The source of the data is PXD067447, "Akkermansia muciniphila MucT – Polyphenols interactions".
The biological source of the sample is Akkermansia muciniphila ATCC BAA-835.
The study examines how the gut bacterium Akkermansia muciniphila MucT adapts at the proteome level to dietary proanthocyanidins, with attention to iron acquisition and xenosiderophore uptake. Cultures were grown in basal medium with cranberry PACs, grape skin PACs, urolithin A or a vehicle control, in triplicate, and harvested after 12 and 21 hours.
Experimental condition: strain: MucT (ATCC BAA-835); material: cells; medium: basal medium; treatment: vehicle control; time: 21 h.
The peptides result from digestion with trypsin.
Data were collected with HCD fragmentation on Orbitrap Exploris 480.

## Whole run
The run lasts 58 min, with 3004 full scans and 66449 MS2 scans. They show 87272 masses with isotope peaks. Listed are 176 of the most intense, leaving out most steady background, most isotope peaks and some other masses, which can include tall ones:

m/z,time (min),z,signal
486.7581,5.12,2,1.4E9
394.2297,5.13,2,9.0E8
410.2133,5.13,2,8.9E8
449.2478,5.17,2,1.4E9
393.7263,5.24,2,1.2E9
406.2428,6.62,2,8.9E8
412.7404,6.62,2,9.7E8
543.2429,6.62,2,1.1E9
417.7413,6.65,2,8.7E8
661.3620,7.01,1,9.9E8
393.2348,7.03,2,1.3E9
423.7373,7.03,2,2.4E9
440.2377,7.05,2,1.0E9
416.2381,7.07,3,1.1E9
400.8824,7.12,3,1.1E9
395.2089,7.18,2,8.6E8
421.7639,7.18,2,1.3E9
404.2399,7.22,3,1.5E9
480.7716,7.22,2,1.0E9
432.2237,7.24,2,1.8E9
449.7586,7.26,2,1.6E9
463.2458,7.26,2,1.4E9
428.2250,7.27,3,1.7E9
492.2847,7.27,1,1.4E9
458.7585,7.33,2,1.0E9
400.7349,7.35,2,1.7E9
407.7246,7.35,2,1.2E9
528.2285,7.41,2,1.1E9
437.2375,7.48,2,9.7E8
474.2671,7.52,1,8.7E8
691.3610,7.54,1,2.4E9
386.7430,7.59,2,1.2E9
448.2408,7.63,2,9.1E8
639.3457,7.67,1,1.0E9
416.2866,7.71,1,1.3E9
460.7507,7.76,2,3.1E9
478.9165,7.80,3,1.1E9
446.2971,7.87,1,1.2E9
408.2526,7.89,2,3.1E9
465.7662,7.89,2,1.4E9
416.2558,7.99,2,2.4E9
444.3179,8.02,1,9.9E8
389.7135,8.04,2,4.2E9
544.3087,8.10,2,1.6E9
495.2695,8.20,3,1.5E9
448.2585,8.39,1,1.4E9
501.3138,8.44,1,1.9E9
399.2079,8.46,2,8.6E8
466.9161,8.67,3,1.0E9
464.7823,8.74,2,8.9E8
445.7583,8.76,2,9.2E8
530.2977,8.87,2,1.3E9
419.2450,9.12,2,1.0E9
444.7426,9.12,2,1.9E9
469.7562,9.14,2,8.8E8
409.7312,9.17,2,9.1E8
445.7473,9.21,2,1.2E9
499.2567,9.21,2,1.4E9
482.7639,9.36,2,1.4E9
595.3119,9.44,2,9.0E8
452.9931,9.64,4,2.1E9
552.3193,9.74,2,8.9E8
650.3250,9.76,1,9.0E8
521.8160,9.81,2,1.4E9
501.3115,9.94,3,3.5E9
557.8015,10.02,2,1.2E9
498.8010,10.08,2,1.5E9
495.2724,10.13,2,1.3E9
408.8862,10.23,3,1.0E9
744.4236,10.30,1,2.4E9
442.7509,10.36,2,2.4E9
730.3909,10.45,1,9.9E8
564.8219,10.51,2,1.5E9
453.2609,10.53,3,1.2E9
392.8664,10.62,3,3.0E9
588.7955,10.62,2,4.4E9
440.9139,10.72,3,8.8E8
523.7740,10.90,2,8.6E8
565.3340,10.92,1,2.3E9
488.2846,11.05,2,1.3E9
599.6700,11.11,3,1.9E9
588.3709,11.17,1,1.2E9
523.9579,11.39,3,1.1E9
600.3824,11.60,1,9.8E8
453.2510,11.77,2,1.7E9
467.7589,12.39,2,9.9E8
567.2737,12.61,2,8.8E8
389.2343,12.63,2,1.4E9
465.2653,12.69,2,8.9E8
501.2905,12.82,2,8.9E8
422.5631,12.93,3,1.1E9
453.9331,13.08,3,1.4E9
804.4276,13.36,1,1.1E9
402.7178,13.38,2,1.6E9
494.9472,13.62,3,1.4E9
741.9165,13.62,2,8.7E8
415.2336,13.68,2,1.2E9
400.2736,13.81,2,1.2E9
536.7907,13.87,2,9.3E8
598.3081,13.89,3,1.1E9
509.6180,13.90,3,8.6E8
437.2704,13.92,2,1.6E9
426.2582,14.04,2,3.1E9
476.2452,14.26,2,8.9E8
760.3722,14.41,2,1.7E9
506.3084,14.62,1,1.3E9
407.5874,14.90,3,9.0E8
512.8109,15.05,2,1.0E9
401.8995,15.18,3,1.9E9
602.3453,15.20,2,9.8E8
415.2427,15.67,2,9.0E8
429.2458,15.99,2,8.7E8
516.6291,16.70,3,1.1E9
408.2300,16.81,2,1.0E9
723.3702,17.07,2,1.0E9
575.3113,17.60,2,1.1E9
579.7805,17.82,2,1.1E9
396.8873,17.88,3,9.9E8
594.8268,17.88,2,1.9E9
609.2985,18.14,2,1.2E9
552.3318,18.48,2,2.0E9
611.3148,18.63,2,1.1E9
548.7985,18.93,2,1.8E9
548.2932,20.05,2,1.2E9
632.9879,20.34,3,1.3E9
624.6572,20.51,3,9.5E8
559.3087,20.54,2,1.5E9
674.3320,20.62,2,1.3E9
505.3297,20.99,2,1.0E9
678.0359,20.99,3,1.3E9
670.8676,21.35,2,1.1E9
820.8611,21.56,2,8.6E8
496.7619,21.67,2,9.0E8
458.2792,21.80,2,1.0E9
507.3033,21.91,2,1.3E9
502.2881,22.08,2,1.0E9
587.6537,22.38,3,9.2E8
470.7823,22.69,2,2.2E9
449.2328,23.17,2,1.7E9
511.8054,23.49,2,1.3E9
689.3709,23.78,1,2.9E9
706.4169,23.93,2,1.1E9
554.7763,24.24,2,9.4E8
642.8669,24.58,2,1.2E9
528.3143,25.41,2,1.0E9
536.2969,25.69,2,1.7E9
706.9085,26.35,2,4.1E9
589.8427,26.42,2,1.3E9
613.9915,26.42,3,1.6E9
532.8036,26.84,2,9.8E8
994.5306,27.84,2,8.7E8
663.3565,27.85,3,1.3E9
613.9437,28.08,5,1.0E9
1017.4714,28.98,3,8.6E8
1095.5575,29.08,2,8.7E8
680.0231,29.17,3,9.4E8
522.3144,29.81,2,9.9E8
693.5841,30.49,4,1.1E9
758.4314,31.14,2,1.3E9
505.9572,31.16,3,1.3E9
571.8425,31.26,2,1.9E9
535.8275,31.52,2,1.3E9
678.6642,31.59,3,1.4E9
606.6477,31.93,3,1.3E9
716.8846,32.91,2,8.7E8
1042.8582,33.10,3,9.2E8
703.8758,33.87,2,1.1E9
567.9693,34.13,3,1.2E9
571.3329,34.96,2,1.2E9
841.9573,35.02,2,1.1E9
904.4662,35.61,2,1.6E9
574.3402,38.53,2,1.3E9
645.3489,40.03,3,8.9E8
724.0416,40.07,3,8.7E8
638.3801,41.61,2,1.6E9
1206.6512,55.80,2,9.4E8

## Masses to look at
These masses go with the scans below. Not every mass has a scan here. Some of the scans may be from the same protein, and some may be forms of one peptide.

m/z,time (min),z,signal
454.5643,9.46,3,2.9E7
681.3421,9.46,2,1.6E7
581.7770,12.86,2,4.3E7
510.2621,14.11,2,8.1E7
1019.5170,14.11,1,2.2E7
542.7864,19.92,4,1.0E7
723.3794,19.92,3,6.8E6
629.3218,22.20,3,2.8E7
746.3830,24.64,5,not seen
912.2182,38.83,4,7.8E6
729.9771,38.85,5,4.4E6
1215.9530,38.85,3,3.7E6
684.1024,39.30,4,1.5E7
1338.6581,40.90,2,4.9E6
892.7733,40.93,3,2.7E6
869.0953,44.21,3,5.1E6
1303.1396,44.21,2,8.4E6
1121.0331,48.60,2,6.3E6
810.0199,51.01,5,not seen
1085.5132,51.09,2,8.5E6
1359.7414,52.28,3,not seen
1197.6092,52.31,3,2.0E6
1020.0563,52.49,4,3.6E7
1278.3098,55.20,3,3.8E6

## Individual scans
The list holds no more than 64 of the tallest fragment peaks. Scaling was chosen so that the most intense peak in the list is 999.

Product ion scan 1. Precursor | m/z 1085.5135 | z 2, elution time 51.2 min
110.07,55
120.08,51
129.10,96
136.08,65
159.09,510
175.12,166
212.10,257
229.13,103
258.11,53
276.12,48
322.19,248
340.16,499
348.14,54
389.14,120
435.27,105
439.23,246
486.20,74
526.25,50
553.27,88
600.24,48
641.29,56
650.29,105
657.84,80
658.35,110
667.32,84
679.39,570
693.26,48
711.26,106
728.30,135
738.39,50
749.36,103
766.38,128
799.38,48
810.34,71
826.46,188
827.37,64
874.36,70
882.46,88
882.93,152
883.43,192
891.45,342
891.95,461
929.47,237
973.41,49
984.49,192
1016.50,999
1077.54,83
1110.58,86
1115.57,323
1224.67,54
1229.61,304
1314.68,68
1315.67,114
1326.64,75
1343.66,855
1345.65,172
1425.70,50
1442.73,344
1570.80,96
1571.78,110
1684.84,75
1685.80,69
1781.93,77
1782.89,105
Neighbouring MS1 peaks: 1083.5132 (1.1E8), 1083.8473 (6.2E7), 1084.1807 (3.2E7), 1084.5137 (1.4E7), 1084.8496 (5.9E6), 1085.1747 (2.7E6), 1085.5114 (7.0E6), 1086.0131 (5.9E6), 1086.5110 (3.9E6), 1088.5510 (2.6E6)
Annotated peaks: 1016.50: y8+ | 1343.66: y11+ | 679.39: y5+ | 159.09: Imm-W | 340.16: internal PNQ | 891.95: y15++ 13C | 1442.73: y12+ | 891.45: y15++ | 1115.57: y9+ | 1229.61: y10+ | 212.10: internal PN | 322.19: y2+ | 439.23: internal PNQV | 929.47: y7+ | 883.43: y15-NH3++ 13C | 984.49: y16++ | 826.46: y6+ | 175.12: y1+ | 882.93: y15-NH3++ | 728.30: b6+ | 389.14: b3+ | 711.26: b6-NH3+ | 435.27: y3+ | 1570.80: y13+ | 553.27: internal PNQVN | 667.32: internal PNQVNN | 1326.64: y11-NH3+ | 1684.84: y14+ | 486.20: b4+ | 810.34: b7-NH3+ | 827.37: b7+ | 348.14: internal CFP | 120.08: Imm-F | 1425.70: y12-NH3+ | 799.38: a7+ | 600.24: b5+
Peptide call: SDWPNQVNNVSCFPFIFR (very strong, 99%)

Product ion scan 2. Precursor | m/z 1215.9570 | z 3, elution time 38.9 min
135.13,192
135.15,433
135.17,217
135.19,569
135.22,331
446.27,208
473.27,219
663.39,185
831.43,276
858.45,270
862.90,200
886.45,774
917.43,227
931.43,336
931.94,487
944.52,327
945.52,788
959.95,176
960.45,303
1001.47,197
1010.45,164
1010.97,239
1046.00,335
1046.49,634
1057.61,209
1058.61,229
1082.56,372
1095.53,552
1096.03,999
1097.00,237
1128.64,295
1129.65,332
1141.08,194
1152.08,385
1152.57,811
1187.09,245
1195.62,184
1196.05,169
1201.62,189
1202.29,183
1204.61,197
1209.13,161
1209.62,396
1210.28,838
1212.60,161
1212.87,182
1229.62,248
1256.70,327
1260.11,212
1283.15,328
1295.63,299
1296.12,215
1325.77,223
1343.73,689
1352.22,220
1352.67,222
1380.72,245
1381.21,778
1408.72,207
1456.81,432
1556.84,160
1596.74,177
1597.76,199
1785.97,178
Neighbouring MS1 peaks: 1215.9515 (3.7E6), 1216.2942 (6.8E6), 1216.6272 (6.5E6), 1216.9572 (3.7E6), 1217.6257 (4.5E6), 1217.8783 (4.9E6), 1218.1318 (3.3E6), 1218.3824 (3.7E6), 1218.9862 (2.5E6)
Annotated peaks: 1210.28: prec-NH3+++ | 1381.21: y27++ 13C | 886.45: b7+ | 1343.73: y14+ | 1046.49: b18++ 13C | 1095.53: b19++ | 931.94: b15++ 13C | 1456.81: y15+ | 1152.08: b20++ | 1082.56: b9+ | 931.43: b15++ | 1046.00: b18++ | 1129.65: y11+ 13C | 1256.70: y13+ | 944.52: y9+ | 960.45: b16++ 13C | 1128.64: y11+ | 831.43: y8+ | 858.45: a7+ | 1229.62: b10+ | 1187.09: b21-NH3++ | 1380.72: y27++ | 1058.61: y10+ 13C | 1057.61: y10+ | 446.27: y4+ | 862.90: b14++ | 1597.76: b13+ 13C | 1001.47: b17-H2O++ | 1596.74: b13+ | 959.95: b16++ | 1010.45: b17++ | 1212.60: b10-NH3+ | 1209.13: y24++
Peptide call: LREEMNIPVFHDDQHGTAVISGAALLNAAELTGR (very strong, 99%)

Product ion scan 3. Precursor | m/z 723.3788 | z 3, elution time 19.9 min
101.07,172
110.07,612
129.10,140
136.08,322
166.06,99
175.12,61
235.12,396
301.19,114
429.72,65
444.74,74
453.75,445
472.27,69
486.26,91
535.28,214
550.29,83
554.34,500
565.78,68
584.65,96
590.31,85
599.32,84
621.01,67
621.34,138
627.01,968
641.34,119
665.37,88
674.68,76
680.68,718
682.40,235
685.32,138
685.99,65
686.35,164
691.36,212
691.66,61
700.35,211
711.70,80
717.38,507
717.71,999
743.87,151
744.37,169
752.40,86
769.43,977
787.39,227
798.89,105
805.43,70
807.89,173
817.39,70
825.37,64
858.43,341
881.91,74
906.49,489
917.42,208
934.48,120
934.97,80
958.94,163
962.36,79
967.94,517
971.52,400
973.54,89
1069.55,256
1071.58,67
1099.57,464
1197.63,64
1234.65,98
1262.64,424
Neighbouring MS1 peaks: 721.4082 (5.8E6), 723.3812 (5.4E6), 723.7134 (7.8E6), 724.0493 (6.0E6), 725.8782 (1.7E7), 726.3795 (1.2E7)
Annotated peaks: 717.71: prec-NH3+++ | 769.43: y7+ | 627.01: y16+++ | 110.07: Imm-H | 717.38: prec-H2O+++ | 554.34: y5+ | 906.49: y8+ | 1099.57: b10+ | 453.75: y8++ | 1262.64: b11+ | 971.52: b9+ | 858.43: b8+ | 136.08: Imm-Y | 1069.55: y9+ | 682.40: y6+ | 787.39: b7+ | 535.28: y9++ | 700.35: b12++ | 807.89: b14++ | 101.07: Imm-Q | 743.87: b13++ | 129.10: y1-H2O+ | 934.48: b16++ | 301.19: y3+ | 798.89: b14-H2O++ | 1234.65: a11+ | 486.26: b9++ | 665.37: y6-NH3+ | 752.40: y7-NH3+ | 550.29: b10++ | 444.74: y8-H2O++ | 805.43: y14++ | 1071.58: a10+ | 429.72: b8++
Peptide call: SSDIRLDALQYHSQPRPGK (very strong, 99%)

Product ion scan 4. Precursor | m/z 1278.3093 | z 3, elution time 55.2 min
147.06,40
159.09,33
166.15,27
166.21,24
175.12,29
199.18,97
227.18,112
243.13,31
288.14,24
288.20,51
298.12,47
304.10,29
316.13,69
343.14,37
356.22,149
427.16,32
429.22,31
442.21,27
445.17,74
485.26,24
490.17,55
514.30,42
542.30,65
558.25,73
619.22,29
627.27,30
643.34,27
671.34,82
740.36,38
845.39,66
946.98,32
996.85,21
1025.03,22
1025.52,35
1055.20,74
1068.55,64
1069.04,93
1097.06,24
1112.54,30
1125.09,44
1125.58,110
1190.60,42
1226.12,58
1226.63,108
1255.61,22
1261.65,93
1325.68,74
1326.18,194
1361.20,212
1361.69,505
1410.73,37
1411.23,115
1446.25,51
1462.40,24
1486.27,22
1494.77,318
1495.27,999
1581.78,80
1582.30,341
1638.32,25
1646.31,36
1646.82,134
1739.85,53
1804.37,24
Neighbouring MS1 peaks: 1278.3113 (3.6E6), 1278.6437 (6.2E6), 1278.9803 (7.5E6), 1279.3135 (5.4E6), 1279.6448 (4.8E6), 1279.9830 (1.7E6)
Annotated peaks: 1495.27: y28++ 13C | 1361.69: y25++ 13C | 1494.77: y28++ | 1361.20: y25++ | 1326.18: y24++ 13C | 356.22: b3+ | 1646.82: y30++ 13C | 1411.23: y26++ 13C | 227.18: b2+ | 1125.58: y9+ | 1226.63: y22++ 13C | 199.18: a2+ | 1261.65: y23++ | 671.34: b5+ | 1581.78: y29++ | 1325.68: y24++ | 558.25: internal IEWE | 845.39: b6+ | 542.30: b4+ | 1068.55: y19++ | 1226.12: y22++ | 490.17: internal WEC[Propionamide] | 1446.25: y27++ | 288.20: y2+ | 1125.09: y20++ | 1190.60: y21++ | 514.30: a4+ | 343.14: internal C[Propionamide]PA | 1410.73: y26++ | 1646.31: y30++ | 159.09: Imm-W | 946.98: y16++ | 429.22: internal IEW | 1112.54: b9+ | 175.12: y1+ | 619.22: internal EWEC[Propionamide] | 643.34: a5+ | 442.21: internal C[Propionamide]PAV | 1486.27: y28-NH3++ | 1025.03: y18++
Peptide call: IIEWEC[Propionamide]PAVAQAAMISGVAQSPIRDMEAYTLELR (strong, 90%)

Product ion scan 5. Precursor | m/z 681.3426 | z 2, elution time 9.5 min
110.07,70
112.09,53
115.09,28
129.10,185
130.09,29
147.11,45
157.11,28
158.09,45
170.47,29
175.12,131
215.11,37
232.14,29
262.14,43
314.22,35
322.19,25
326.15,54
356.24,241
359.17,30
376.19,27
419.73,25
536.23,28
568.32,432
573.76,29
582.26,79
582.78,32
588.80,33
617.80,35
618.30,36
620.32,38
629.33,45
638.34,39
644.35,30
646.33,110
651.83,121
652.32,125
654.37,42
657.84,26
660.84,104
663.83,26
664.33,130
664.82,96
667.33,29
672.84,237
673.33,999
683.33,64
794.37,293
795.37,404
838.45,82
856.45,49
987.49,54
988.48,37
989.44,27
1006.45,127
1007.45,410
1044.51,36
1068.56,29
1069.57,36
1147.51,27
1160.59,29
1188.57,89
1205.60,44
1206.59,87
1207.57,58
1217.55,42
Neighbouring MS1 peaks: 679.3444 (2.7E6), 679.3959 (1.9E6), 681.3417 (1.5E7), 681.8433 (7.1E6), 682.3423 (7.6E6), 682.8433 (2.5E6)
Annotated peaks: 568.32: b5+ | 794.37: y7+ | 356.24: b3+ | 175.12: y1+ | 1006.45: y9+ | 112.09: Imm-R-NH3 | 158.09: y1-NH3+ | 620.32: y6+ | 215.11: y2-NH3+ | 359.17: y4-NH3+ | 232.14: y2+ | 157.11: y1-H2O+ | 376.19: y4+
Peptide call: KARPDC[Propionamide]IMGSGR (strong, 90%)

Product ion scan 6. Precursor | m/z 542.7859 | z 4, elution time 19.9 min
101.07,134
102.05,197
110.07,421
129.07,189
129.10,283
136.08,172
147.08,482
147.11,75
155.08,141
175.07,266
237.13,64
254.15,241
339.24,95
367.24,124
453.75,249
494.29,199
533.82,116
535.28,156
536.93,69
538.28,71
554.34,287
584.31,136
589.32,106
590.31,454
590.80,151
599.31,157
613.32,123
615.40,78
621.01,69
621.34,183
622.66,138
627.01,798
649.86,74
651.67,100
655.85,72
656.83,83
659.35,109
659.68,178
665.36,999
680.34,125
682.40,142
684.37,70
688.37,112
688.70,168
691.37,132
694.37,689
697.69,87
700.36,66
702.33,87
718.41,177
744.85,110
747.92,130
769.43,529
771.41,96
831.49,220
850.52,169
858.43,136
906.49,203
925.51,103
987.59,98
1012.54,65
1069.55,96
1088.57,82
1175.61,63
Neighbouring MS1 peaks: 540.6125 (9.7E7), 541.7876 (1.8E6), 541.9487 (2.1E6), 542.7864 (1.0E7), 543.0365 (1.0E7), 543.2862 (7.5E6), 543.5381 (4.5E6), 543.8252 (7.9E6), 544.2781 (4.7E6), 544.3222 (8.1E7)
The same neutral mass as scan 3, in a different charge state and at about the same time. Recurring here: that scan's y5+, y6+, y7+, y8+, y8++, y9+, y9++ and y16+++.
Annotated peaks: 665.36: y17+++ | 627.01: y16+++ | 694.37: y18+++ | 769.43: y7+ | 147.08: a2+ | 110.07: Imm-H | 554.34: y5+ | 129.10: y1-H2O+ | 175.07: b2+ | 453.75: y8++ | 906.49: y8+ | 136.08: Imm-Y | 599.31: y10++ | 535.28: y9++ | 590.80: y10-NH3++ | 682.40: y6+ | 155.08: internal PG | 858.43: b8+ | 101.07: Imm-Q | 691.37: y12++ | 589.32: y15+++ | 1069.55: y9+ | 147.11: y1+ | 655.85: y11++ | 538.28: prec-H2O++++
Peptide call: SSDIRLDALQYHSQPRPGK (very strong, 99%)

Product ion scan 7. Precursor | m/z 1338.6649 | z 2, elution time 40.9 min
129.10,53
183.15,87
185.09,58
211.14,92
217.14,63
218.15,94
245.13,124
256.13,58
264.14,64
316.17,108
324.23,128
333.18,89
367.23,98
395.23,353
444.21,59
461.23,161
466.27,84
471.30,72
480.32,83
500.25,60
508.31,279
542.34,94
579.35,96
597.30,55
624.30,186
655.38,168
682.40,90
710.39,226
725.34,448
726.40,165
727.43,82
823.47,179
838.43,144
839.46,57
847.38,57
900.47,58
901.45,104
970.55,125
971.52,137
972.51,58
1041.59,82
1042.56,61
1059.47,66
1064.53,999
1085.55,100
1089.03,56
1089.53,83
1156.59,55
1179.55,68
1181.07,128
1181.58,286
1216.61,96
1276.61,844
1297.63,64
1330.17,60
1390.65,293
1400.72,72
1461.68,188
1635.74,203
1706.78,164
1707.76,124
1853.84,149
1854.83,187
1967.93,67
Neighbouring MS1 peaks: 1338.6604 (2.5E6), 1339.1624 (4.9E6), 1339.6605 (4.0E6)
Annotated peaks: 1064.53: y9+ | 1276.61: y11+ | 725.34: y6+ | 395.23: internal PSPI | 1390.65: y12+ | 1181.58: y21++ 13C | 508.31: internal PSPII | 710.39: b7+ | 1635.74: y14+ | 1461.68: y13+ | 624.30: y5+ | 823.47: b8+ | 655.38: internal PSPIIF | 1706.78: y15+ | 461.23: y4+ | 1853.84: y16+ | 838.43: y7+ | 1181.07: y21++ | 324.23: internal PII | 970.55: b9+ | 245.13: b2+ | 316.17: b3+ | 1216.61: y22++ | 218.15: y2+ | 542.34: internal PIIFA | 211.14: internal PI | 682.40: a7+ | 333.18: y3+ | 183.15: internal PI-CO | 1089.53: y19++ 13C | 1041.59: b10+ | 471.30: internal PIIF | 1400.72: b13+ | 1179.55: y10+ | 217.14: a2+ | 500.25: b5+ | 444.21: y4-NH3+ | 256.13: internal APS | 185.09: internal PS | 1089.03: y19++ | 597.30: b6+ | 129.10: y1-H2O+
Peptide call: LMAPSPIIFAC[Propionamide]ANPDPEITYQDAK (strong, 90%)

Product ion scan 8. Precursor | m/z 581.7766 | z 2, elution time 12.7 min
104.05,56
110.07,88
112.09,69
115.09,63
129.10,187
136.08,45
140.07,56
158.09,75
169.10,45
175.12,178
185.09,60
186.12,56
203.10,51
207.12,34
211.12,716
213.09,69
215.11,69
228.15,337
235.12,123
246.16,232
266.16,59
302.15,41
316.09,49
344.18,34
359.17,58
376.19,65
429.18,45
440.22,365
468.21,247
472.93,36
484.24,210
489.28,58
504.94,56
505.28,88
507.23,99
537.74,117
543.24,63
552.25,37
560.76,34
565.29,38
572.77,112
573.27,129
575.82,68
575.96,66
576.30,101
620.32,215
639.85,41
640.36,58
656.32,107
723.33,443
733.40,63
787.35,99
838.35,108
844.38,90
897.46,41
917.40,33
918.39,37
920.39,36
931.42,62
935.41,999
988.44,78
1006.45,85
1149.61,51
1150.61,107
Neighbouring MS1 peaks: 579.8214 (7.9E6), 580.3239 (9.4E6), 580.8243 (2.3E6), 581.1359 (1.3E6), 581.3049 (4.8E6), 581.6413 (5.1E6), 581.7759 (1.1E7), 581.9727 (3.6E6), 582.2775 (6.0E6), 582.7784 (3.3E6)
Relative to scan 5, this peptide measures about 199.13 Da lighter. Shared peaks include that scan's y1+, y4+ and y6+.
Annotated peaks: 935.41: y9+ | 211.12: b2-NH3+ | 723.33: y7+ | 440.22: b4+ | 228.15: b2+ | 468.21: y9++ | 620.32: y6+ | 175.12: y1+ | 573.27: prec-NH3++ | 537.74: y10-NH3++ | 572.77: prec-H2O++ | 838.35: y8+ | 656.32: b6+ | 787.35: b7+ | 507.23: y5+ | 844.38: b8+ | 988.44: b10+ | 158.09: y1-NH3+ | 112.09: Imm-R-NH3 | 215.11: y2-NH3+ | 213.09: internal PD | 376.19: y4+ | 543.24: b5+ | 931.42: b9+ | 185.09: internal PD-CO | 359.17: y4-NH3+ | 104.05: Imm-M | 316.09: internal PDC | 429.18: internal PDCI | 302.15: y3-NH3+ | 917.40: y9-H2O+
Peptide call: ARPDCIMGSGR (very strong, 99%)

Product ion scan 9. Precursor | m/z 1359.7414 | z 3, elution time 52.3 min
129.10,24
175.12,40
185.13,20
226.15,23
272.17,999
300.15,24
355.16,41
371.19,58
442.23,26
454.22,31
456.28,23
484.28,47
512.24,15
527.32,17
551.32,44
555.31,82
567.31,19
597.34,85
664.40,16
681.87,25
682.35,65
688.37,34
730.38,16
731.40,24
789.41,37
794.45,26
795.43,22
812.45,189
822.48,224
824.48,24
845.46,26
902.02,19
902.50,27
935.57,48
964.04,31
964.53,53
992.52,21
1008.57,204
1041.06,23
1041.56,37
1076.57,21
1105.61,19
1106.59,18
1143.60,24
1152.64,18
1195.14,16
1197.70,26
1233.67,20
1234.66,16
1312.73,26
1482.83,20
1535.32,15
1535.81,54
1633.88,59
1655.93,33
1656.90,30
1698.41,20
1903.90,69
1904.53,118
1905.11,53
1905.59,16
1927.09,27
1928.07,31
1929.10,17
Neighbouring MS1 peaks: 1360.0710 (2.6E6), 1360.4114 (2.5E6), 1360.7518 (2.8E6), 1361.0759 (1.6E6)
Annotated peaks: 272.17: y2+ | 822.48: y7+ | 1008.57: b10+ | 812.45: b8+ | 597.34: y5+ | 555.31: b6+ | 371.19: b4+ | 964.53: y17++ 13C | 935.57: y8+ | 484.28: b5+ | 551.32: internal PKPID | 355.16: internal PQE | 175.12: y1+ | 964.04: y17++ | 1927.09: y17+ | 845.46: b16++ | 794.45: b8-H2O+ | 1197.70: y10+ | 1312.73: y11+ | 681.87: b13++ | 300.15: internal LAD | 731.40: b14++ | 456.28: a5+ | 226.15: internal PK | 795.43: b8-NH3+ | 1482.83: y13+ | 185.13: b2+ | 1233.67: b12+ | 567.31: internal PQEVI | 527.32: a6+ | 1535.32: y28++
Peptide call: ALADLAKEPVPQEVIDLYGGAPLSFGIDYVIPKPIDPR (very strong, 99%)

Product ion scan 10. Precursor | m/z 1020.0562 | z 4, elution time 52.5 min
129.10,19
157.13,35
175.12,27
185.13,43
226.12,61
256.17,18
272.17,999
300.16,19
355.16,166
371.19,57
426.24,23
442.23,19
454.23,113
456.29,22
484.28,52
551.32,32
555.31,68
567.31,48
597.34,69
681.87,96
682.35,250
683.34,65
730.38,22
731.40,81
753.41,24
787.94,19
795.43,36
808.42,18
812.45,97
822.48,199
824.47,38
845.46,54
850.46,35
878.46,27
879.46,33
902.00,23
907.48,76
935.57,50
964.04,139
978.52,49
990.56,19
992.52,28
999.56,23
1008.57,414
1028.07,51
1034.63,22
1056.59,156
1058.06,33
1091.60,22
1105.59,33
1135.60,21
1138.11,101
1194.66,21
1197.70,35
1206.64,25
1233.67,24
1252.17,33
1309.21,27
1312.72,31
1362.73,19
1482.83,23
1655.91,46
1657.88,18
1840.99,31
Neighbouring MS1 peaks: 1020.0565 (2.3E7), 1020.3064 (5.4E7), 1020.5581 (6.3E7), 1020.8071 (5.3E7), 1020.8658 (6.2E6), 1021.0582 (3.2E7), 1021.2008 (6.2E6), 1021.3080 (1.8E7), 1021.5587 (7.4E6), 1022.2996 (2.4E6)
The same neutral mass as scan 9, at another charge and at about the same time. The peaks in common include that scan's y2+, y5+, y7+, y8+, y10+, y11+, y13+ and y17++.
Annotated peaks: 272.17: y2+ | 1008.57: b10+ | 822.48: y7+ | 355.16: internal PQE | 1056.59: y20++ | 964.04: y17++ | 1138.11: y21++ | 812.45: b8+ | 681.87: b13++ | 731.40: b14++ | 597.34: y5+ | 555.31: b6+ | 226.12: internal PQ | 371.19: b4+ | 845.46: b16++ | 484.28: b5+ | 1028.07: y19++ | 935.57: y8+ | 567.31: internal PQEVI | 185.13: b2+ | 795.43: b8-NH3+ | 157.13: a2+ | 1197.70: y10+ | 850.46: y15-NH3++ | 1252.17: y23++ | 551.32: internal PKPID | 1312.72: y11+ | 175.12: y1+ | 1233.67: b12+ | 426.24: internal AKEP | 999.56: y18++ | 902.00: b17++ | 1482.83: y13+ | 1034.63: y9+ | 1194.66: y22++ | 300.16: internal LAD | 1362.73: b13+ | 787.94: b15++ | 990.56: b10-H2O+ | 256.17: b3+
Peptide call: ALADLAKEPVPQEVIDLYGGAPLSFGIDYVIPKPIDPR (very strong, 99%)

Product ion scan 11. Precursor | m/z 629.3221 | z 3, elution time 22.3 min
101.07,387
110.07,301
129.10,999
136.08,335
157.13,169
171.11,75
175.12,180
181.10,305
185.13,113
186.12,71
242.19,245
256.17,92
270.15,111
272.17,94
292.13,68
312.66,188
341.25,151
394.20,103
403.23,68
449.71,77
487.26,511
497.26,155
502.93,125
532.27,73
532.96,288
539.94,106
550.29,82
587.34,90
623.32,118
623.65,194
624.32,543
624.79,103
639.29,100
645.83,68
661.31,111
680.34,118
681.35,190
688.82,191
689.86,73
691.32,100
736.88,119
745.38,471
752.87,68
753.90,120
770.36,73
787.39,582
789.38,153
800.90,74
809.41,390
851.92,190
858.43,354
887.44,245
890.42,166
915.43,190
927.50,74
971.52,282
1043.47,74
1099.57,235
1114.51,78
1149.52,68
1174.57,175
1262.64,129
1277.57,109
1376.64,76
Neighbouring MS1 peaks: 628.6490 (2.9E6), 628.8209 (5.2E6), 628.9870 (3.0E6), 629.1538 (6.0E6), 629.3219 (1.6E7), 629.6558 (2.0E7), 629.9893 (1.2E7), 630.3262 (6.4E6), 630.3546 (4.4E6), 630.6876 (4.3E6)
Against scan 6, the neutral mass is about 282.17 Da lighter. Shared peaks include scan 6's b8+. Shifted by that mass, divided by the ion's charge: scan 6's y5+ to 272.17 (y2+ here), y7+ to 487.26 (y4+ here), y8+ to 624.32 (y5+ here), y8++ to 312.66 (y5++ here), y16+++ to 532.96 (y13+++ here).
Annotated peaks: 787.39: b7+ | 624.32: y5+ | 487.26: y4+ | 101.07: Imm-Q | 858.43: b8+ | 136.08: Imm-Y | 110.07: Imm-H | 532.96: y13+++ | 971.52: b9+ | 1099.57: b10+ | 623.65: prec-NH3+++ | 312.66: y5++ | 175.12: y1+ | 1262.64: b11+ | 623.32: prec-H2O+++ | 394.20: b7++ | 272.17: y2+ | 550.29: b10++ | 449.71: y7-NH3++ | 770.36: b7-NH3+
Peptide call: SSDIRLDALQYHSQPR (very strong, 99%)

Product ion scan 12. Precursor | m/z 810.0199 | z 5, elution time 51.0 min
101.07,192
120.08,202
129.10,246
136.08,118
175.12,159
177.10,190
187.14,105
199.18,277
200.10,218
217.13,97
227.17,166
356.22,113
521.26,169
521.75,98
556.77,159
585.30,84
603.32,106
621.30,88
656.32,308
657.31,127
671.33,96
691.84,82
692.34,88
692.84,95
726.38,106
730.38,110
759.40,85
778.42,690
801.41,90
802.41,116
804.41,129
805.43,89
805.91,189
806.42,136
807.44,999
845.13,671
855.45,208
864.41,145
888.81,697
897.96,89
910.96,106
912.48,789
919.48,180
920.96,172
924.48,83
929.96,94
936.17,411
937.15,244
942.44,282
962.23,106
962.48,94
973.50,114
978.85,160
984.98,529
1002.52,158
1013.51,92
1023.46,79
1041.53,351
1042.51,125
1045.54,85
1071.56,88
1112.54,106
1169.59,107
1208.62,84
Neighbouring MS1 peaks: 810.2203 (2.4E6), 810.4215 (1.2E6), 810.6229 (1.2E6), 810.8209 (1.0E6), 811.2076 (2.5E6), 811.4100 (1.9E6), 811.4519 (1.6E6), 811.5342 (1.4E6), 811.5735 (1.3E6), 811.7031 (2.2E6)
Relative to scan 4, this peptide measures about 213.16 Da heavier. The peaks in common include that scan's b2+, b3+, b5+ and y1+.
Annotated peaks: 807.44: y21+++ | 912.48: y24+++ | 888.81: y23+++ | 778.42: y20+++ | 845.13: y22+++ | 936.17: y25+++ | 942.44: b8+ | 199.18: a2+ | 200.10: internal AQ | 101.07: Imm-Q | 227.17: b2+ | 978.85: y26+++ | 175.12: y1+ | 1002.52: y27+++ | 806.42: prec-H2O^5 | 136.08: Imm-Y | 356.22: b3+ | 1112.54: b10+ | 726.38: y18+++ | 671.33: b5+ | 759.40: y19+++
Peptide call: IIEWECPAVAQAAMISGVAQSPIRDMEAYTLELRKR (strong, 90%)

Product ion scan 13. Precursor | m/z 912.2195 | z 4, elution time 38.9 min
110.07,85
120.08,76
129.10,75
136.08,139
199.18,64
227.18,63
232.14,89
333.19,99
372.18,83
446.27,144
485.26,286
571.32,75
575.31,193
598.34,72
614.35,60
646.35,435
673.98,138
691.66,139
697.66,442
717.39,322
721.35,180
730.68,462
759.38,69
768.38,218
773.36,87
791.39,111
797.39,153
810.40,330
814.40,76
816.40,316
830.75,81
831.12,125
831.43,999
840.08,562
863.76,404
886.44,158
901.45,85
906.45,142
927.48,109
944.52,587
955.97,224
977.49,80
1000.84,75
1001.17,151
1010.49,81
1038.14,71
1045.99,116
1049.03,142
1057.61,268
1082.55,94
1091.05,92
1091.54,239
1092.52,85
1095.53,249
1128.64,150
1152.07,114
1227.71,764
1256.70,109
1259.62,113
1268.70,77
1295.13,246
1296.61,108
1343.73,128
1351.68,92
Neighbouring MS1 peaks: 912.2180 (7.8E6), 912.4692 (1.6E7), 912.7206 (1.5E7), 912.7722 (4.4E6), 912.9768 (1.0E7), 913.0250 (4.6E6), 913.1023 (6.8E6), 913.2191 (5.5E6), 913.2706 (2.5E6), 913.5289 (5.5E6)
The same neutral mass as scan 2, in a different charge state and at about the same time. Recurring here: scan 2's b20++, y4+, y8+, y9+, y10+, y11+, y13+ and y14+.
Annotated peaks: 831.43: y8+ | 944.52: y9+ | 840.08: b23+++ | 730.68: b19+++ | 697.66: b18+++ | 646.35: y6+ | 863.76: b24+++ | 717.39: y7+ | 816.40: b22+++ | 1057.61: y10+ | 1095.53: b19++ | 1295.13: b24++ | 768.38: b20+++ | 575.31: y5+ | 886.44: b7+ | 797.39: b21+++ | 1001.17: b28+++ 13C | 1128.64: y11+ | 446.27: y4+ | 673.98: b17+++ | 1343.73: y14+ | 1045.99: b18++ | 1152.07: b20++ | 1259.62: b23++ | 927.48: y9-NH3+ | 1256.70: y13+ | 333.19: y3+ | 1351.68: b25++ | 232.14: y2+ | 773.36: b6+ | 110.07: Imm-H | 901.45: b25+++ | 120.08: Imm-F | 814.40: y8-NH3+ | 1000.84: b28+++ | 199.18: internal LL-CO | 227.18: internal LL
Peptide call: LREEMNIPVFHDDQHGTAVISGAALLNAAELTGR (very strong, 99%)

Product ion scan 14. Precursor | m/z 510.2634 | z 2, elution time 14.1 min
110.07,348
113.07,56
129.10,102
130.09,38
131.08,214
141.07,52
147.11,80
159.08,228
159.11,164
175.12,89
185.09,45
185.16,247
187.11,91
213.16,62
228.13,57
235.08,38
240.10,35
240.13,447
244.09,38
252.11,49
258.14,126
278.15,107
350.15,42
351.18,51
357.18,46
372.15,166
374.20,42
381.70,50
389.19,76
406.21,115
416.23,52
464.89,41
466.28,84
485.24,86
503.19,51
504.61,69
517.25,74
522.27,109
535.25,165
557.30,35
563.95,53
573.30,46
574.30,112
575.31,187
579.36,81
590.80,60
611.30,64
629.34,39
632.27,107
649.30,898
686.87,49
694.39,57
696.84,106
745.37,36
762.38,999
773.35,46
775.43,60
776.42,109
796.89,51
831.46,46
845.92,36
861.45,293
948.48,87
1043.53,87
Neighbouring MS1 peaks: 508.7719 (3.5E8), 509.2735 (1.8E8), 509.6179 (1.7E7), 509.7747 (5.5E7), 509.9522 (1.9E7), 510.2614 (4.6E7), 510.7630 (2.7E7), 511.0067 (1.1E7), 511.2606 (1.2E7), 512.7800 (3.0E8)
Annotated peaks: 762.38: y6+ | 649.30: y5+ | 240.13: b3-H2O+ | 861.45: y7+ | 185.16: internal VI-CO | 159.08: b2+ | 131.08: a2+ | 372.15: internal NEQ | 535.25: y4+ | 159.11: internal SV-CO | 258.14: b3+ | 406.21: y3+ | 632.27: y5-NH3+ | 278.15: y2+ | 129.10: y1-H2O+ | 187.11: internal SV | 948.48: y8+ | 485.24: internal INEQ | 147.11: y1+ | 389.19: y3-NH3+ | 517.25: y4-H2O+ | 213.16: internal VI | 228.13: internal IN | 141.07: b2-H2O+ | 381.70: y6++ | 357.18: internal INE | 244.09: internal NE | 130.09: y1-NH3+
Peptide call: ASVINEQMK (very strong, 99%)
Further peaks fit a co-eluting peptide: VNHPSLPDHPDHDLYKR (4+, m/z 510.76): 175.12: y1+ | 351.18: b3+ | 466.28: y3+ | 579.36: y4+ | 694.39: y5+

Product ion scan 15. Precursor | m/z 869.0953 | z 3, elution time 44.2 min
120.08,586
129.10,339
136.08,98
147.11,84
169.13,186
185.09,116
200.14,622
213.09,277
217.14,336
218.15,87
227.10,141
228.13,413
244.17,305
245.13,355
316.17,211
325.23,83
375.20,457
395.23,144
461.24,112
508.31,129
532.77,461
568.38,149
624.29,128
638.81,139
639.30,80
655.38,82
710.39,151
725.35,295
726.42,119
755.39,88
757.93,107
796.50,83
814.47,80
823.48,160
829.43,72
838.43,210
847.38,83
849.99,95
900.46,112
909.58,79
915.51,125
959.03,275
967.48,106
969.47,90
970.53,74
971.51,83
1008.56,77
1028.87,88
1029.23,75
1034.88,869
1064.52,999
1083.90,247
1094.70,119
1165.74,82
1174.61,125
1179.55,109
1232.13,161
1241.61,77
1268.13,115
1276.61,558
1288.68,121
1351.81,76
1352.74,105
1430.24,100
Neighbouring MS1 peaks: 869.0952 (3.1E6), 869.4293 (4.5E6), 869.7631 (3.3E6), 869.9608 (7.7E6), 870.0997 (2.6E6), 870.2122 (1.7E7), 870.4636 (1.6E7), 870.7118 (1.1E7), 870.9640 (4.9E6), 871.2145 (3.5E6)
Relative to scan 7, this peptide measures about 71.05 Da lighter. Recurring here: that scan's y2+, y4+, y5+, y6+, y7+, y9+, y10+ and y11+.
Annotated peaks: 1064.52: y9+ | 200.14: y2-H2O+ | 120.08: Imm-F | 1276.61: y11+ | 532.77: y9++ | 245.13: b2+ | 129.10: y1-H2O+ | 217.14: a2+ | 725.35: y6+ | 213.09: internal PD | 316.17: b3+ | 838.43: y7+ | 823.48: b8+ | 710.39: b7+ | 395.23: internal PSPI | 227.10: internal PE | 638.81: y11++ | 508.31: internal PSPII | 624.29: y5+ | 185.09: internal PS | 461.24: y4+ | 1179.55: y10+ | 967.48: y8+ | 136.08: Imm-Y | 218.15: y2+ | 147.11: y1+ | 655.38: internal PSPIIF
Peptide call: LMAPSPIIFACANPDPEITYQDAK (very strong, 99%)

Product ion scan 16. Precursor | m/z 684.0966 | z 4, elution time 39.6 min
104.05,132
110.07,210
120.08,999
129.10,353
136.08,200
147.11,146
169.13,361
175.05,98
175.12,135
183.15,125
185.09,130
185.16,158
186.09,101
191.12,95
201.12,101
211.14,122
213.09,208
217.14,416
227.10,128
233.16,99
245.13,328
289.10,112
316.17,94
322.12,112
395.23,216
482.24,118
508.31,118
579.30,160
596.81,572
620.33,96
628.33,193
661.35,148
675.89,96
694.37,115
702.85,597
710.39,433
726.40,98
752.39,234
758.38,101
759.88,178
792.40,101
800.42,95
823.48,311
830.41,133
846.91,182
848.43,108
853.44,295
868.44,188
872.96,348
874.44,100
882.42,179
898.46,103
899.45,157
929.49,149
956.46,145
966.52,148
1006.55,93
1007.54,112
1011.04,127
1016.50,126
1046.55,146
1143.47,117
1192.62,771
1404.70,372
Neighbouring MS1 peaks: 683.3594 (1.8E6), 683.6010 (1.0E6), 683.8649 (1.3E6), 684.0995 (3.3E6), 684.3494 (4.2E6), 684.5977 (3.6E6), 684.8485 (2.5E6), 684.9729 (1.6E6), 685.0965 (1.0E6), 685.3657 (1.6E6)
Against scan 15, the neutral mass is about 128.09 Da heavier. Recurring here: that scan's b2+, b3+, b7+, b8+ and y1+. Moved by the same mass, divided by the ion's charge: that scan's y5+ to 752.39 (y6+ here), y6+ to 853.44 (y7+ here), y7+ to 966.52 (y8+ here), y9+ to 1192.62 (y10+ here), y9++ to 596.81 (y10++ here).
Annotated peaks: 120.08: Imm-F | 1192.62: y10+ | 702.85: y12++ | 596.81: y10++ | 710.39: b7+ | 217.14: a2+ | 1404.70: y12+ | 129.10: y1-H2O+ | 245.13: b2+ | 823.48: b8+ | 853.44: y7+ | 752.39: y6+ | 395.23: internal PSPI | 213.09: internal PD | 136.08: Imm-Y | 846.91: y15++ | 882.42: y16++ | 759.88: y13++ | 579.30: b6-H2O+ | 966.52: y8+ | 147.11: y1+ | 830.41: y23+++ | 104.05: Imm-M | 185.09: internal PS | 227.10: internal PE | 183.15: internal PI-CO | 211.14: internal PI | 508.31: internal PSPII | 482.24: b5-H2O+ | 289.10: internal CAN | 322.12: internal FAC | 186.09: internal AN | 175.05: internal AC | 316.17: b3+
Peptide call: LMAPSPIIFACANPDPEITYQDAKK (very strong, 99%)

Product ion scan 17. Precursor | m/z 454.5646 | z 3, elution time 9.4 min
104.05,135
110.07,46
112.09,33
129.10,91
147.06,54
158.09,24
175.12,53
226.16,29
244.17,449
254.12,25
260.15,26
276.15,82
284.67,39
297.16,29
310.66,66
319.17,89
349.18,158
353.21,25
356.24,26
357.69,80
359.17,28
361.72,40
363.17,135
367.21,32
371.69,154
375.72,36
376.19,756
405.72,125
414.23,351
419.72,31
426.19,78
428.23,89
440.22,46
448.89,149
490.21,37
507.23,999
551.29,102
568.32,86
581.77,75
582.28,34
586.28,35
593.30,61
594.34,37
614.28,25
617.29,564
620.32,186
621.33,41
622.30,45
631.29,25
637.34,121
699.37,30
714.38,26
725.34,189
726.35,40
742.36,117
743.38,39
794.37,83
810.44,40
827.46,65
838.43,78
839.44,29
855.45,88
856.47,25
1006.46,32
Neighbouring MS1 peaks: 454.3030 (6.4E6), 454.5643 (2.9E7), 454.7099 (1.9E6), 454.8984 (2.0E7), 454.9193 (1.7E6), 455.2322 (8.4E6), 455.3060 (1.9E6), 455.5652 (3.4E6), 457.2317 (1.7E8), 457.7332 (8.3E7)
The same neutral mass as scan 5, at another charge and at about the same time. Recurring here: that scan's b3+, b5+, y1+, y4+, y6+ and y7+.
Annotated peaks: 507.23: y5+ | 376.19: y4+ | 617.29: y11++ | 725.34: b6-NH3+ | 620.32: y6+ | 371.69: b6++ | 448.89: prec-NH3+++ | 104.05: Imm-M | 363.17: b6-NH3++ | 742.36: b6+ | 551.29: b5-NH3+ | 319.17: y3+ | 428.23: b7++ | 855.45: b7+ | 568.32: b5+ | 794.37: y7+ | 276.15: b5-NH3++ | 838.43: b7-NH3+ | 581.77: y10++ | 310.66: y6++ | 827.46: a7+ | 175.12: y1+ | 440.22: internal ARPD | 284.67: b5++ | 490.21: y5-NH3+ | 112.09: Imm-R-NH3 | 419.72: b7-NH3++ | 359.17: y4-NH3+ | 356.24: b3+ | 254.12: y5++ | 158.09: y1-NH3+
Peptide call: KARPDC[Propionamide]IMGSGR (strong, 90%)

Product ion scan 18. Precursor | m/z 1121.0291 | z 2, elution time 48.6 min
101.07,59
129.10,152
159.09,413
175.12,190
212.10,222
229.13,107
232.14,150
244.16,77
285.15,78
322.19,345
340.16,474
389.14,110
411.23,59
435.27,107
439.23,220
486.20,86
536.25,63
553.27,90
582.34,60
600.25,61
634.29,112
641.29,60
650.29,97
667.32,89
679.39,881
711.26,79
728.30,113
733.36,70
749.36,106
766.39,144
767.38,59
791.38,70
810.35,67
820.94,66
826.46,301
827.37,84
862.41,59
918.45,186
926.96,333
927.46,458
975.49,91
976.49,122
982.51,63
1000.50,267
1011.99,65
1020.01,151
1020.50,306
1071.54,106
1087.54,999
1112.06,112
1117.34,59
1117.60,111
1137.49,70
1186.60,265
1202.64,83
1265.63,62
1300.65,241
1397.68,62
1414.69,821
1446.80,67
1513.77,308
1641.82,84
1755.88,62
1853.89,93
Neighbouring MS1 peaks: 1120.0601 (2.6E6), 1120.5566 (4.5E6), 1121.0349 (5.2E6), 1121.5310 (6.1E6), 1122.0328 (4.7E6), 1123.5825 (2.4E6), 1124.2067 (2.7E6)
Against scan 1, this peptide measures about 71.03 Da heavier. Recurring here: that scan's b5+, b6+, b7+, y1+, y2+, y3+, y5+ and y6+. Shifted by that mass: scan 1's y7+ to 1000.50, y8+ to 1087.54, y9+ to 1186.60, y10+ to 1300.65, y11+ to 1414.69.
Annotated peaks: 1087.54: y8+ | 679.39: y5+ | 1414.69: y11+ | 340.16: internal PNQ | 927.46: y15++ 13C | 159.09: Imm-W | 322.19: y2+ | 926.96: y15++ | 1513.77: y12+ | 826.46: y6+ | 1000.50: y7+ | 1186.60: y9+ | 1300.65: y10+ | 212.10: internal PN | 439.23: internal PNQV | 175.12: y1+ | 918.45: y15-NH3++ | 1020.01: y16++ | 728.30: b6+ | 389.14: b3+ | 435.27: y3+ | 553.27: internal PNQVN | 667.32: internal PNQVNN | 486.20: b4+ | 1641.82: y13+ | 827.37: b7+ | 711.26: b6-NH3+ | 1137.49: b10-NH3+ | 810.35: b7-NH3+ | 1397.68: y11-NH3+ | 1755.88: y14+ | 600.25: b5+ | 582.34: y4+ | 101.07: Imm-Q
Peptide call: SDWPNQVNNVSC[Propionamide]FPFIFR (strong, 90%)

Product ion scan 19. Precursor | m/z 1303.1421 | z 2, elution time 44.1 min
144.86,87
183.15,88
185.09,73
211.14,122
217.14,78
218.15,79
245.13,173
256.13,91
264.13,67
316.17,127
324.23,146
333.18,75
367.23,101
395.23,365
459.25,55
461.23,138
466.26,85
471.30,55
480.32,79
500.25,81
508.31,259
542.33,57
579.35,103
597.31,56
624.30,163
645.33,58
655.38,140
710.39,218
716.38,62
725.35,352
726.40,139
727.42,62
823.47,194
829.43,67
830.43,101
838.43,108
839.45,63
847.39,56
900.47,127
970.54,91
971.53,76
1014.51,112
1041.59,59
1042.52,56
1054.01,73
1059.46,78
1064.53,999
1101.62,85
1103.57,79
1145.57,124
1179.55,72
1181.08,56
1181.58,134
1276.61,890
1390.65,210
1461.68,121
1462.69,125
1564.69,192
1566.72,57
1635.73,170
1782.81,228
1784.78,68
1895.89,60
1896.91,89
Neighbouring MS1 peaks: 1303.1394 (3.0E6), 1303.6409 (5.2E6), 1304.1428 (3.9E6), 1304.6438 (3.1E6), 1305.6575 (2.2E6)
The same neutral mass as scan 15, at another charge and at about the same time. The peaks in common include scan 15's y2+, y4+, y5+, y6+, y7+, y9+, y10+ and y11+.
Annotated peaks: 1064.53: y9+ | 1276.61: y11+ | 395.23: internal PSPI | 725.35: y6+ | 508.31: internal PSPII | 1782.81: y16+ | 710.39: b7+ | 1390.65: y12+ | 823.47: b8+ | 1564.69: y14+ | 245.13: b2+ | 1635.73: y15+ | 624.30: y5+ | 324.23: internal PII | 655.38: internal PSPIIF | 461.23: y4+ | 1181.58: y22++ 13C | 316.17: b3+ | 1462.69: y13+ 13C | 1145.57: y21++ | 211.14: internal PI | 1461.68: y13+ | 838.43: y7+ | 970.54: b9+ | 256.13: internal APS | 1896.91: y17+ 13C | 183.15: internal PI-CO | 500.25: b5+ | 218.15: y2+ | 217.14: a2+ | 333.18: y3+ | 185.09: internal PS | 1179.55: y10+ | 1895.89: y17+ | 1041.59: b10+ | 542.33: internal PIIFA | 597.31: b6+ | 1181.08: y22++ | 471.30: internal PIIF
Peptide call: LMAPSPIIFACANPDPEITYQDAK (very strong, 99%)

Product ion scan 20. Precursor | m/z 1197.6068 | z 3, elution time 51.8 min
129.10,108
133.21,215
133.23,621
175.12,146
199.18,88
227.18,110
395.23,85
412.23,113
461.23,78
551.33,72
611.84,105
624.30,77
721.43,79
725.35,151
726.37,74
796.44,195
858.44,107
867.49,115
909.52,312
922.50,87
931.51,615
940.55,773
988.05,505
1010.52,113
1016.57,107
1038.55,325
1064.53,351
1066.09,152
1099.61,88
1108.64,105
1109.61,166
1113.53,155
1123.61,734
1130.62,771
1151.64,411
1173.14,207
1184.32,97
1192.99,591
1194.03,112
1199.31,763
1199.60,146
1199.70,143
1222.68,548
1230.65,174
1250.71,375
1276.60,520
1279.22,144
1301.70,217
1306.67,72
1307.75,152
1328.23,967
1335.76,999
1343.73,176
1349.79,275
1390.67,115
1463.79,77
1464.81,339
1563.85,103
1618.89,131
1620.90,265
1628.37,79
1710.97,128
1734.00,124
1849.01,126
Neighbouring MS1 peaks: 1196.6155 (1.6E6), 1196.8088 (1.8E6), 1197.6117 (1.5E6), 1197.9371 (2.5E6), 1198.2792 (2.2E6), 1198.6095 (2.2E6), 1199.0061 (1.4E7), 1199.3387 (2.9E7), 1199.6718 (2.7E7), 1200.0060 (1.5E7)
Relative to scan 19, the neutral mass is about 985.53 Da heavier. The peaks in common include that scan's y4+, y5+, y6+, y9+, y11+ and y12+. Moved by the same mass: scan 19's b2+ to 1230.65 (b11+ here), b3+ to 1301.70 (b12+ here).
Annotated peaks: 1276.60: y11+ | 1064.53: y9+ | 1301.70: b12+ | 1230.65: b11+ | 725.35: y6+ | 1390.67: y12+ | 129.10: y1-H2O+ | 858.44: b8+ | 1099.61: b10+ | 461.23: y4+ | 624.30: y5+
Peptide call: GLLTQDMVKLMAPSPIIFACANPDPEITYQDAK (strong, 90%)

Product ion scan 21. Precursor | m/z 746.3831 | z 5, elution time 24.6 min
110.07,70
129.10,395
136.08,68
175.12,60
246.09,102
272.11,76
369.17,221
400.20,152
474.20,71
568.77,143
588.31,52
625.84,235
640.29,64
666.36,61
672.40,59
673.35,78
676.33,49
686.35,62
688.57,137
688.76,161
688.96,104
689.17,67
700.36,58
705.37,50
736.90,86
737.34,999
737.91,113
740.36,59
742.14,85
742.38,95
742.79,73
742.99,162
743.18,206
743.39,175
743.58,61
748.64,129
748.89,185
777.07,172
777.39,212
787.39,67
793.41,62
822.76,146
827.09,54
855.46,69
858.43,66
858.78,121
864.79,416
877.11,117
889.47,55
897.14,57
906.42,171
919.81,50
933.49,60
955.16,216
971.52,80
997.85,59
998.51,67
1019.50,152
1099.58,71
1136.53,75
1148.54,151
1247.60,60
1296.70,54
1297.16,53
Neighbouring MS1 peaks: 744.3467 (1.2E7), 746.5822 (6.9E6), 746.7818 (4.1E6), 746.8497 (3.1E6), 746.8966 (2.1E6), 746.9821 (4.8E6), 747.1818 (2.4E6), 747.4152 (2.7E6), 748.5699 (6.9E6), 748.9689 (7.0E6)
Against scan 3, the neutral mass is about 1559.76 Da heavier. Recurring here: that scan's b7+, b8+, b9+, b10+ and b12++.
Annotated peaks: 737.34: y6+ | 864.79: b23+++ | 369.17: y6++ | 955.16: b25+++ | 743.18: prec-NH3^5 13C | 743.39: prec-NH3^5 13C2 | 777.07: y20+++ | 742.99: prec-NH3^5 | 688.76: y29^5 13C | 400.20: internal PC[Propionamide]K | 1019.50: y26+++ | 822.76: y21+++ | 568.77: y9++ | 688.57: y29^5 | 877.11: y22+++ | 688.96: y29^5 13C2 | 971.52: b9+ | 272.11: internal PC[Propionamide] | 1136.53: y9+ | 742.79: prec-H2O^5 | 1099.58: b10+ | 110.07: Imm-H | 136.08: Imm-Y | 787.39: b7+ | 858.43: b8+ | 640.29: y5+ | 793.41: b21+++ | 175.12: y1+ | 997.85: b26+++ | 740.36: y12++ | 700.36: b12++ | 897.14: b24+++ | 1296.70: b23++ | 827.09: b22+++ | 705.37: y18+++ | 919.81: y23+++
Peptide call: SSDIRLDALQYHSQPRPGKVETLPC[Propionamide]KPCFSQR (strong, 85%)

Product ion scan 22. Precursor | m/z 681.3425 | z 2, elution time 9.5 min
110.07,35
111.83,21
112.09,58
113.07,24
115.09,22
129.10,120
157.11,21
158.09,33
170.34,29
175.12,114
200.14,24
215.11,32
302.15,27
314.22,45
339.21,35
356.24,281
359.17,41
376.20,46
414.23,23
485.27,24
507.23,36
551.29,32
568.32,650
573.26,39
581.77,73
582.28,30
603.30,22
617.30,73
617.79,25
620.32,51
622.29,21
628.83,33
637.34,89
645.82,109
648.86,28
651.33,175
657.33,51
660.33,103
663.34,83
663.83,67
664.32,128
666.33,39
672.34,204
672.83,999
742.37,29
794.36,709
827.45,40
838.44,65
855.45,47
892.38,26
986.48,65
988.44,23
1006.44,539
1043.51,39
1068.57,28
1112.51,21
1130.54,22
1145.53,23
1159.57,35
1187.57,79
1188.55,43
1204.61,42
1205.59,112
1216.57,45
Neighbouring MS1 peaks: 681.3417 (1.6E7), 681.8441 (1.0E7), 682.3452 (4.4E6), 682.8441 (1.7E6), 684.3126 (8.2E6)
The same precursor as scan 5 and at about the same time. The peaks in common include scan 5's b3+, b5+, y1+, y4+, y6+, y7+ and y9+.
Annotated peaks: 672.83: prec-NH3++ | 794.36: y7+ | 568.32: b5+ | 1006.44: y9+ | 356.24: b3+ | 672.34: prec-H2O++ | 175.12: y1+ | 1187.57: b11+ | 617.30: y11++ | 581.77: y10++ | 986.48: b8+ | 112.09: Imm-R-NH3 | 620.32: y6+ | 855.45: b7+ | 376.20: y4+ | 1216.57: y11-NH3+ | 359.17: y4-NH3+ | 827.45: a7+ | 573.26: y10-NH3++ | 1043.51: b9+ | 507.23: y5+ | 1159.57: a11+ | 339.21: b3-NH3+ | 158.09: y1-NH3+ | 551.29: b5-NH3+ | 215.11: y2-NH3+ | 742.37: b6+ | 302.15: y3-NH3+ | 200.14: b2+ | 988.44: y9-H2O+ | 1145.53: y10-NH3+ | 1130.54: b10+ | 157.11: y1-H2O+
Peptide call: KARPDC[Propionamide]IMGSGR (strong, 90%)

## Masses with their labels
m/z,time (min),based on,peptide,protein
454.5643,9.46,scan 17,KARPDC[Propionamide]IMGSGR,Malate dehydrogenase (Oxaloacetate-decarboxylating) (NADP(+)) (B2UPN7)
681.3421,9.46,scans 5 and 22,KARPDC[Propionamide]IMGSGR,Malate dehydrogenase (Oxaloacetate-decarboxylating) (NADP(+)) (B2UPN7)
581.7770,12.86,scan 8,ARPDCIMGSGR,Malate dehydrogenase (Oxaloacetate-decarboxylating) (NADP(+)) (B2UPN7)
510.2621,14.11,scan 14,ASVINEQMK,Malate dehydrogenase (Oxaloacetate-decarboxylating) (NADP(+)) (B2UPN7)
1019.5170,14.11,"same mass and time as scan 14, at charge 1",ASVINEQMK,Malate dehydrogenase (Oxaloacetate-decarboxylating) (NADP(+)) (B2UPN7)
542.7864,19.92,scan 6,SSDIRLDALQYHSQPRPGK,Malate dehydrogenase (Oxaloacetate-decarboxylating) (NADP(+)) (B2UPN7)
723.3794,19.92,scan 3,SSDIRLDALQYHSQPRPGK,Malate dehydrogenase (Oxaloacetate-decarboxylating) (NADP(+)) (B2UPN7)
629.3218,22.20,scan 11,SSDIRLDALQYHSQPR,Malate dehydrogenase (Oxaloacetate-decarboxylating) (NADP(+)) (B2UPN7)
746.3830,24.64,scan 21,SSDIRLDALQYHSQPRPGKVETLPC[Propionamide]KPCFSQR,Malate dehydrogenase (Oxaloacetate-decarboxylating) (NADP(+)) (B2UPN7)
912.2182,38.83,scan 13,LREEMNIPVFHDDQHGTAVISGAALLNAAELTGR,Malate dehydrogenase (Oxaloacetate-decarboxylating) (NADP(+)) (B2UPN7)
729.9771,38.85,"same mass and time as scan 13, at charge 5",LREEMNIPVFHDDQHGTAVISGAALLNAAELTGR,Malate dehydrogenase (Oxaloacetate-decarboxylating) (NADP(+)) (B2UPN7)
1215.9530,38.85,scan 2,LREEMNIPVFHDDQHGTAVISGAALLNAAELTGR,Malate dehydrogenase (Oxaloacetate-decarboxylating) (NADP(+)) (B2UPN7)
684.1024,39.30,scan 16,LMAPSPIIFACANPDPEITYQDAKK,Malate dehydrogenase (Oxaloacetate-decarboxylating) (NADP(+)) (B2UPN7)
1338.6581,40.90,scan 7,LMAPSPIIFAC[Propionamide]ANPDPEITYQDAK,Malate dehydrogenase (Oxaloacetate-decarboxylating) (NADP(+)) (B2UPN7)
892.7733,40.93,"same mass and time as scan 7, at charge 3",LMAPSPIIFAC[Propionamide]ANPDPEITYQDAK,Malate dehydrogenase (Oxaloacetate-decarboxylating) (NADP(+)) (B2UPN7)
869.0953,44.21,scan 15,LMAPSPIIFACANPDPEITYQDAK,Malate dehydrogenase (Oxaloacetate-decarboxylating) (NADP(+)) (B2UPN7)
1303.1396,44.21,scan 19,LMAPSPIIFACANPDPEITYQDAK,Malate dehydrogenase (Oxaloacetate-decarboxylating) (NADP(+)) (B2UPN7)
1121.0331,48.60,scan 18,SDWPNQVNNVSC[Propionamide]FPFIFR,Malate dehydrogenase (Oxaloacetate-decarboxylating) (NADP(+)) (B2UPN7)
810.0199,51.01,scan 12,IIEWECPAVAQAAMISGVAQSPIRDMEAYTLELRKR,Malate dehydrogenase (Oxaloacetate-decarboxylating) (NADP(+)) (B2UPN7)
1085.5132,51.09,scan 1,SDWPNQVNNVSCFPFIFR,Malate dehydrogenase (Oxaloacetate-decarboxylating) (NADP(+)) (B2UPN7)
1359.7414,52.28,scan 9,ALADLAKEPVPQEVIDLYGGAPLSFGIDYVIPKPIDPR,Malate dehydrogenase (Oxaloacetate-decarboxylating) (NADP(+)) (B2UPN7)
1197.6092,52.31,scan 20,GLLTQDMVKLMAPSPIIFACANPDPEITYQDAK,Malate dehydrogenase (Oxaloacetate-decarboxylating) (NADP(+)) (B2UPN7)
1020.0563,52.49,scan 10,ALADLAKEPVPQEVIDLYGGAPLSFGIDYVIPKPIDPR,Malate dehydrogenase (Oxaloacetate-decarboxylating) (NADP(+)) (B2UPN7)
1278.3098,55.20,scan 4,IIEWEC[Propionamide]PAVAQAAMISGVAQSPIRDMEAYTLELR,Malate dehydrogenase (Oxaloacetate-decarboxylating) (NADP(+)) (B2UPN7)

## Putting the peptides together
- Scans 1, 2, 3, 4, 5, 6, 7, 8, 9, 10, 11, 12, 13, 14, 15, 16, 17, 18, 19, 20, 21 and 22: 14 peptides of Malate dehydrogenase (Oxaloacetate-decarboxylating) (NADP(+)) (Amuc_2106, B2UPN7). These scans cover residues 2-33, 150-183, 264-326, 333-341 and 347-420 of its 436 residues.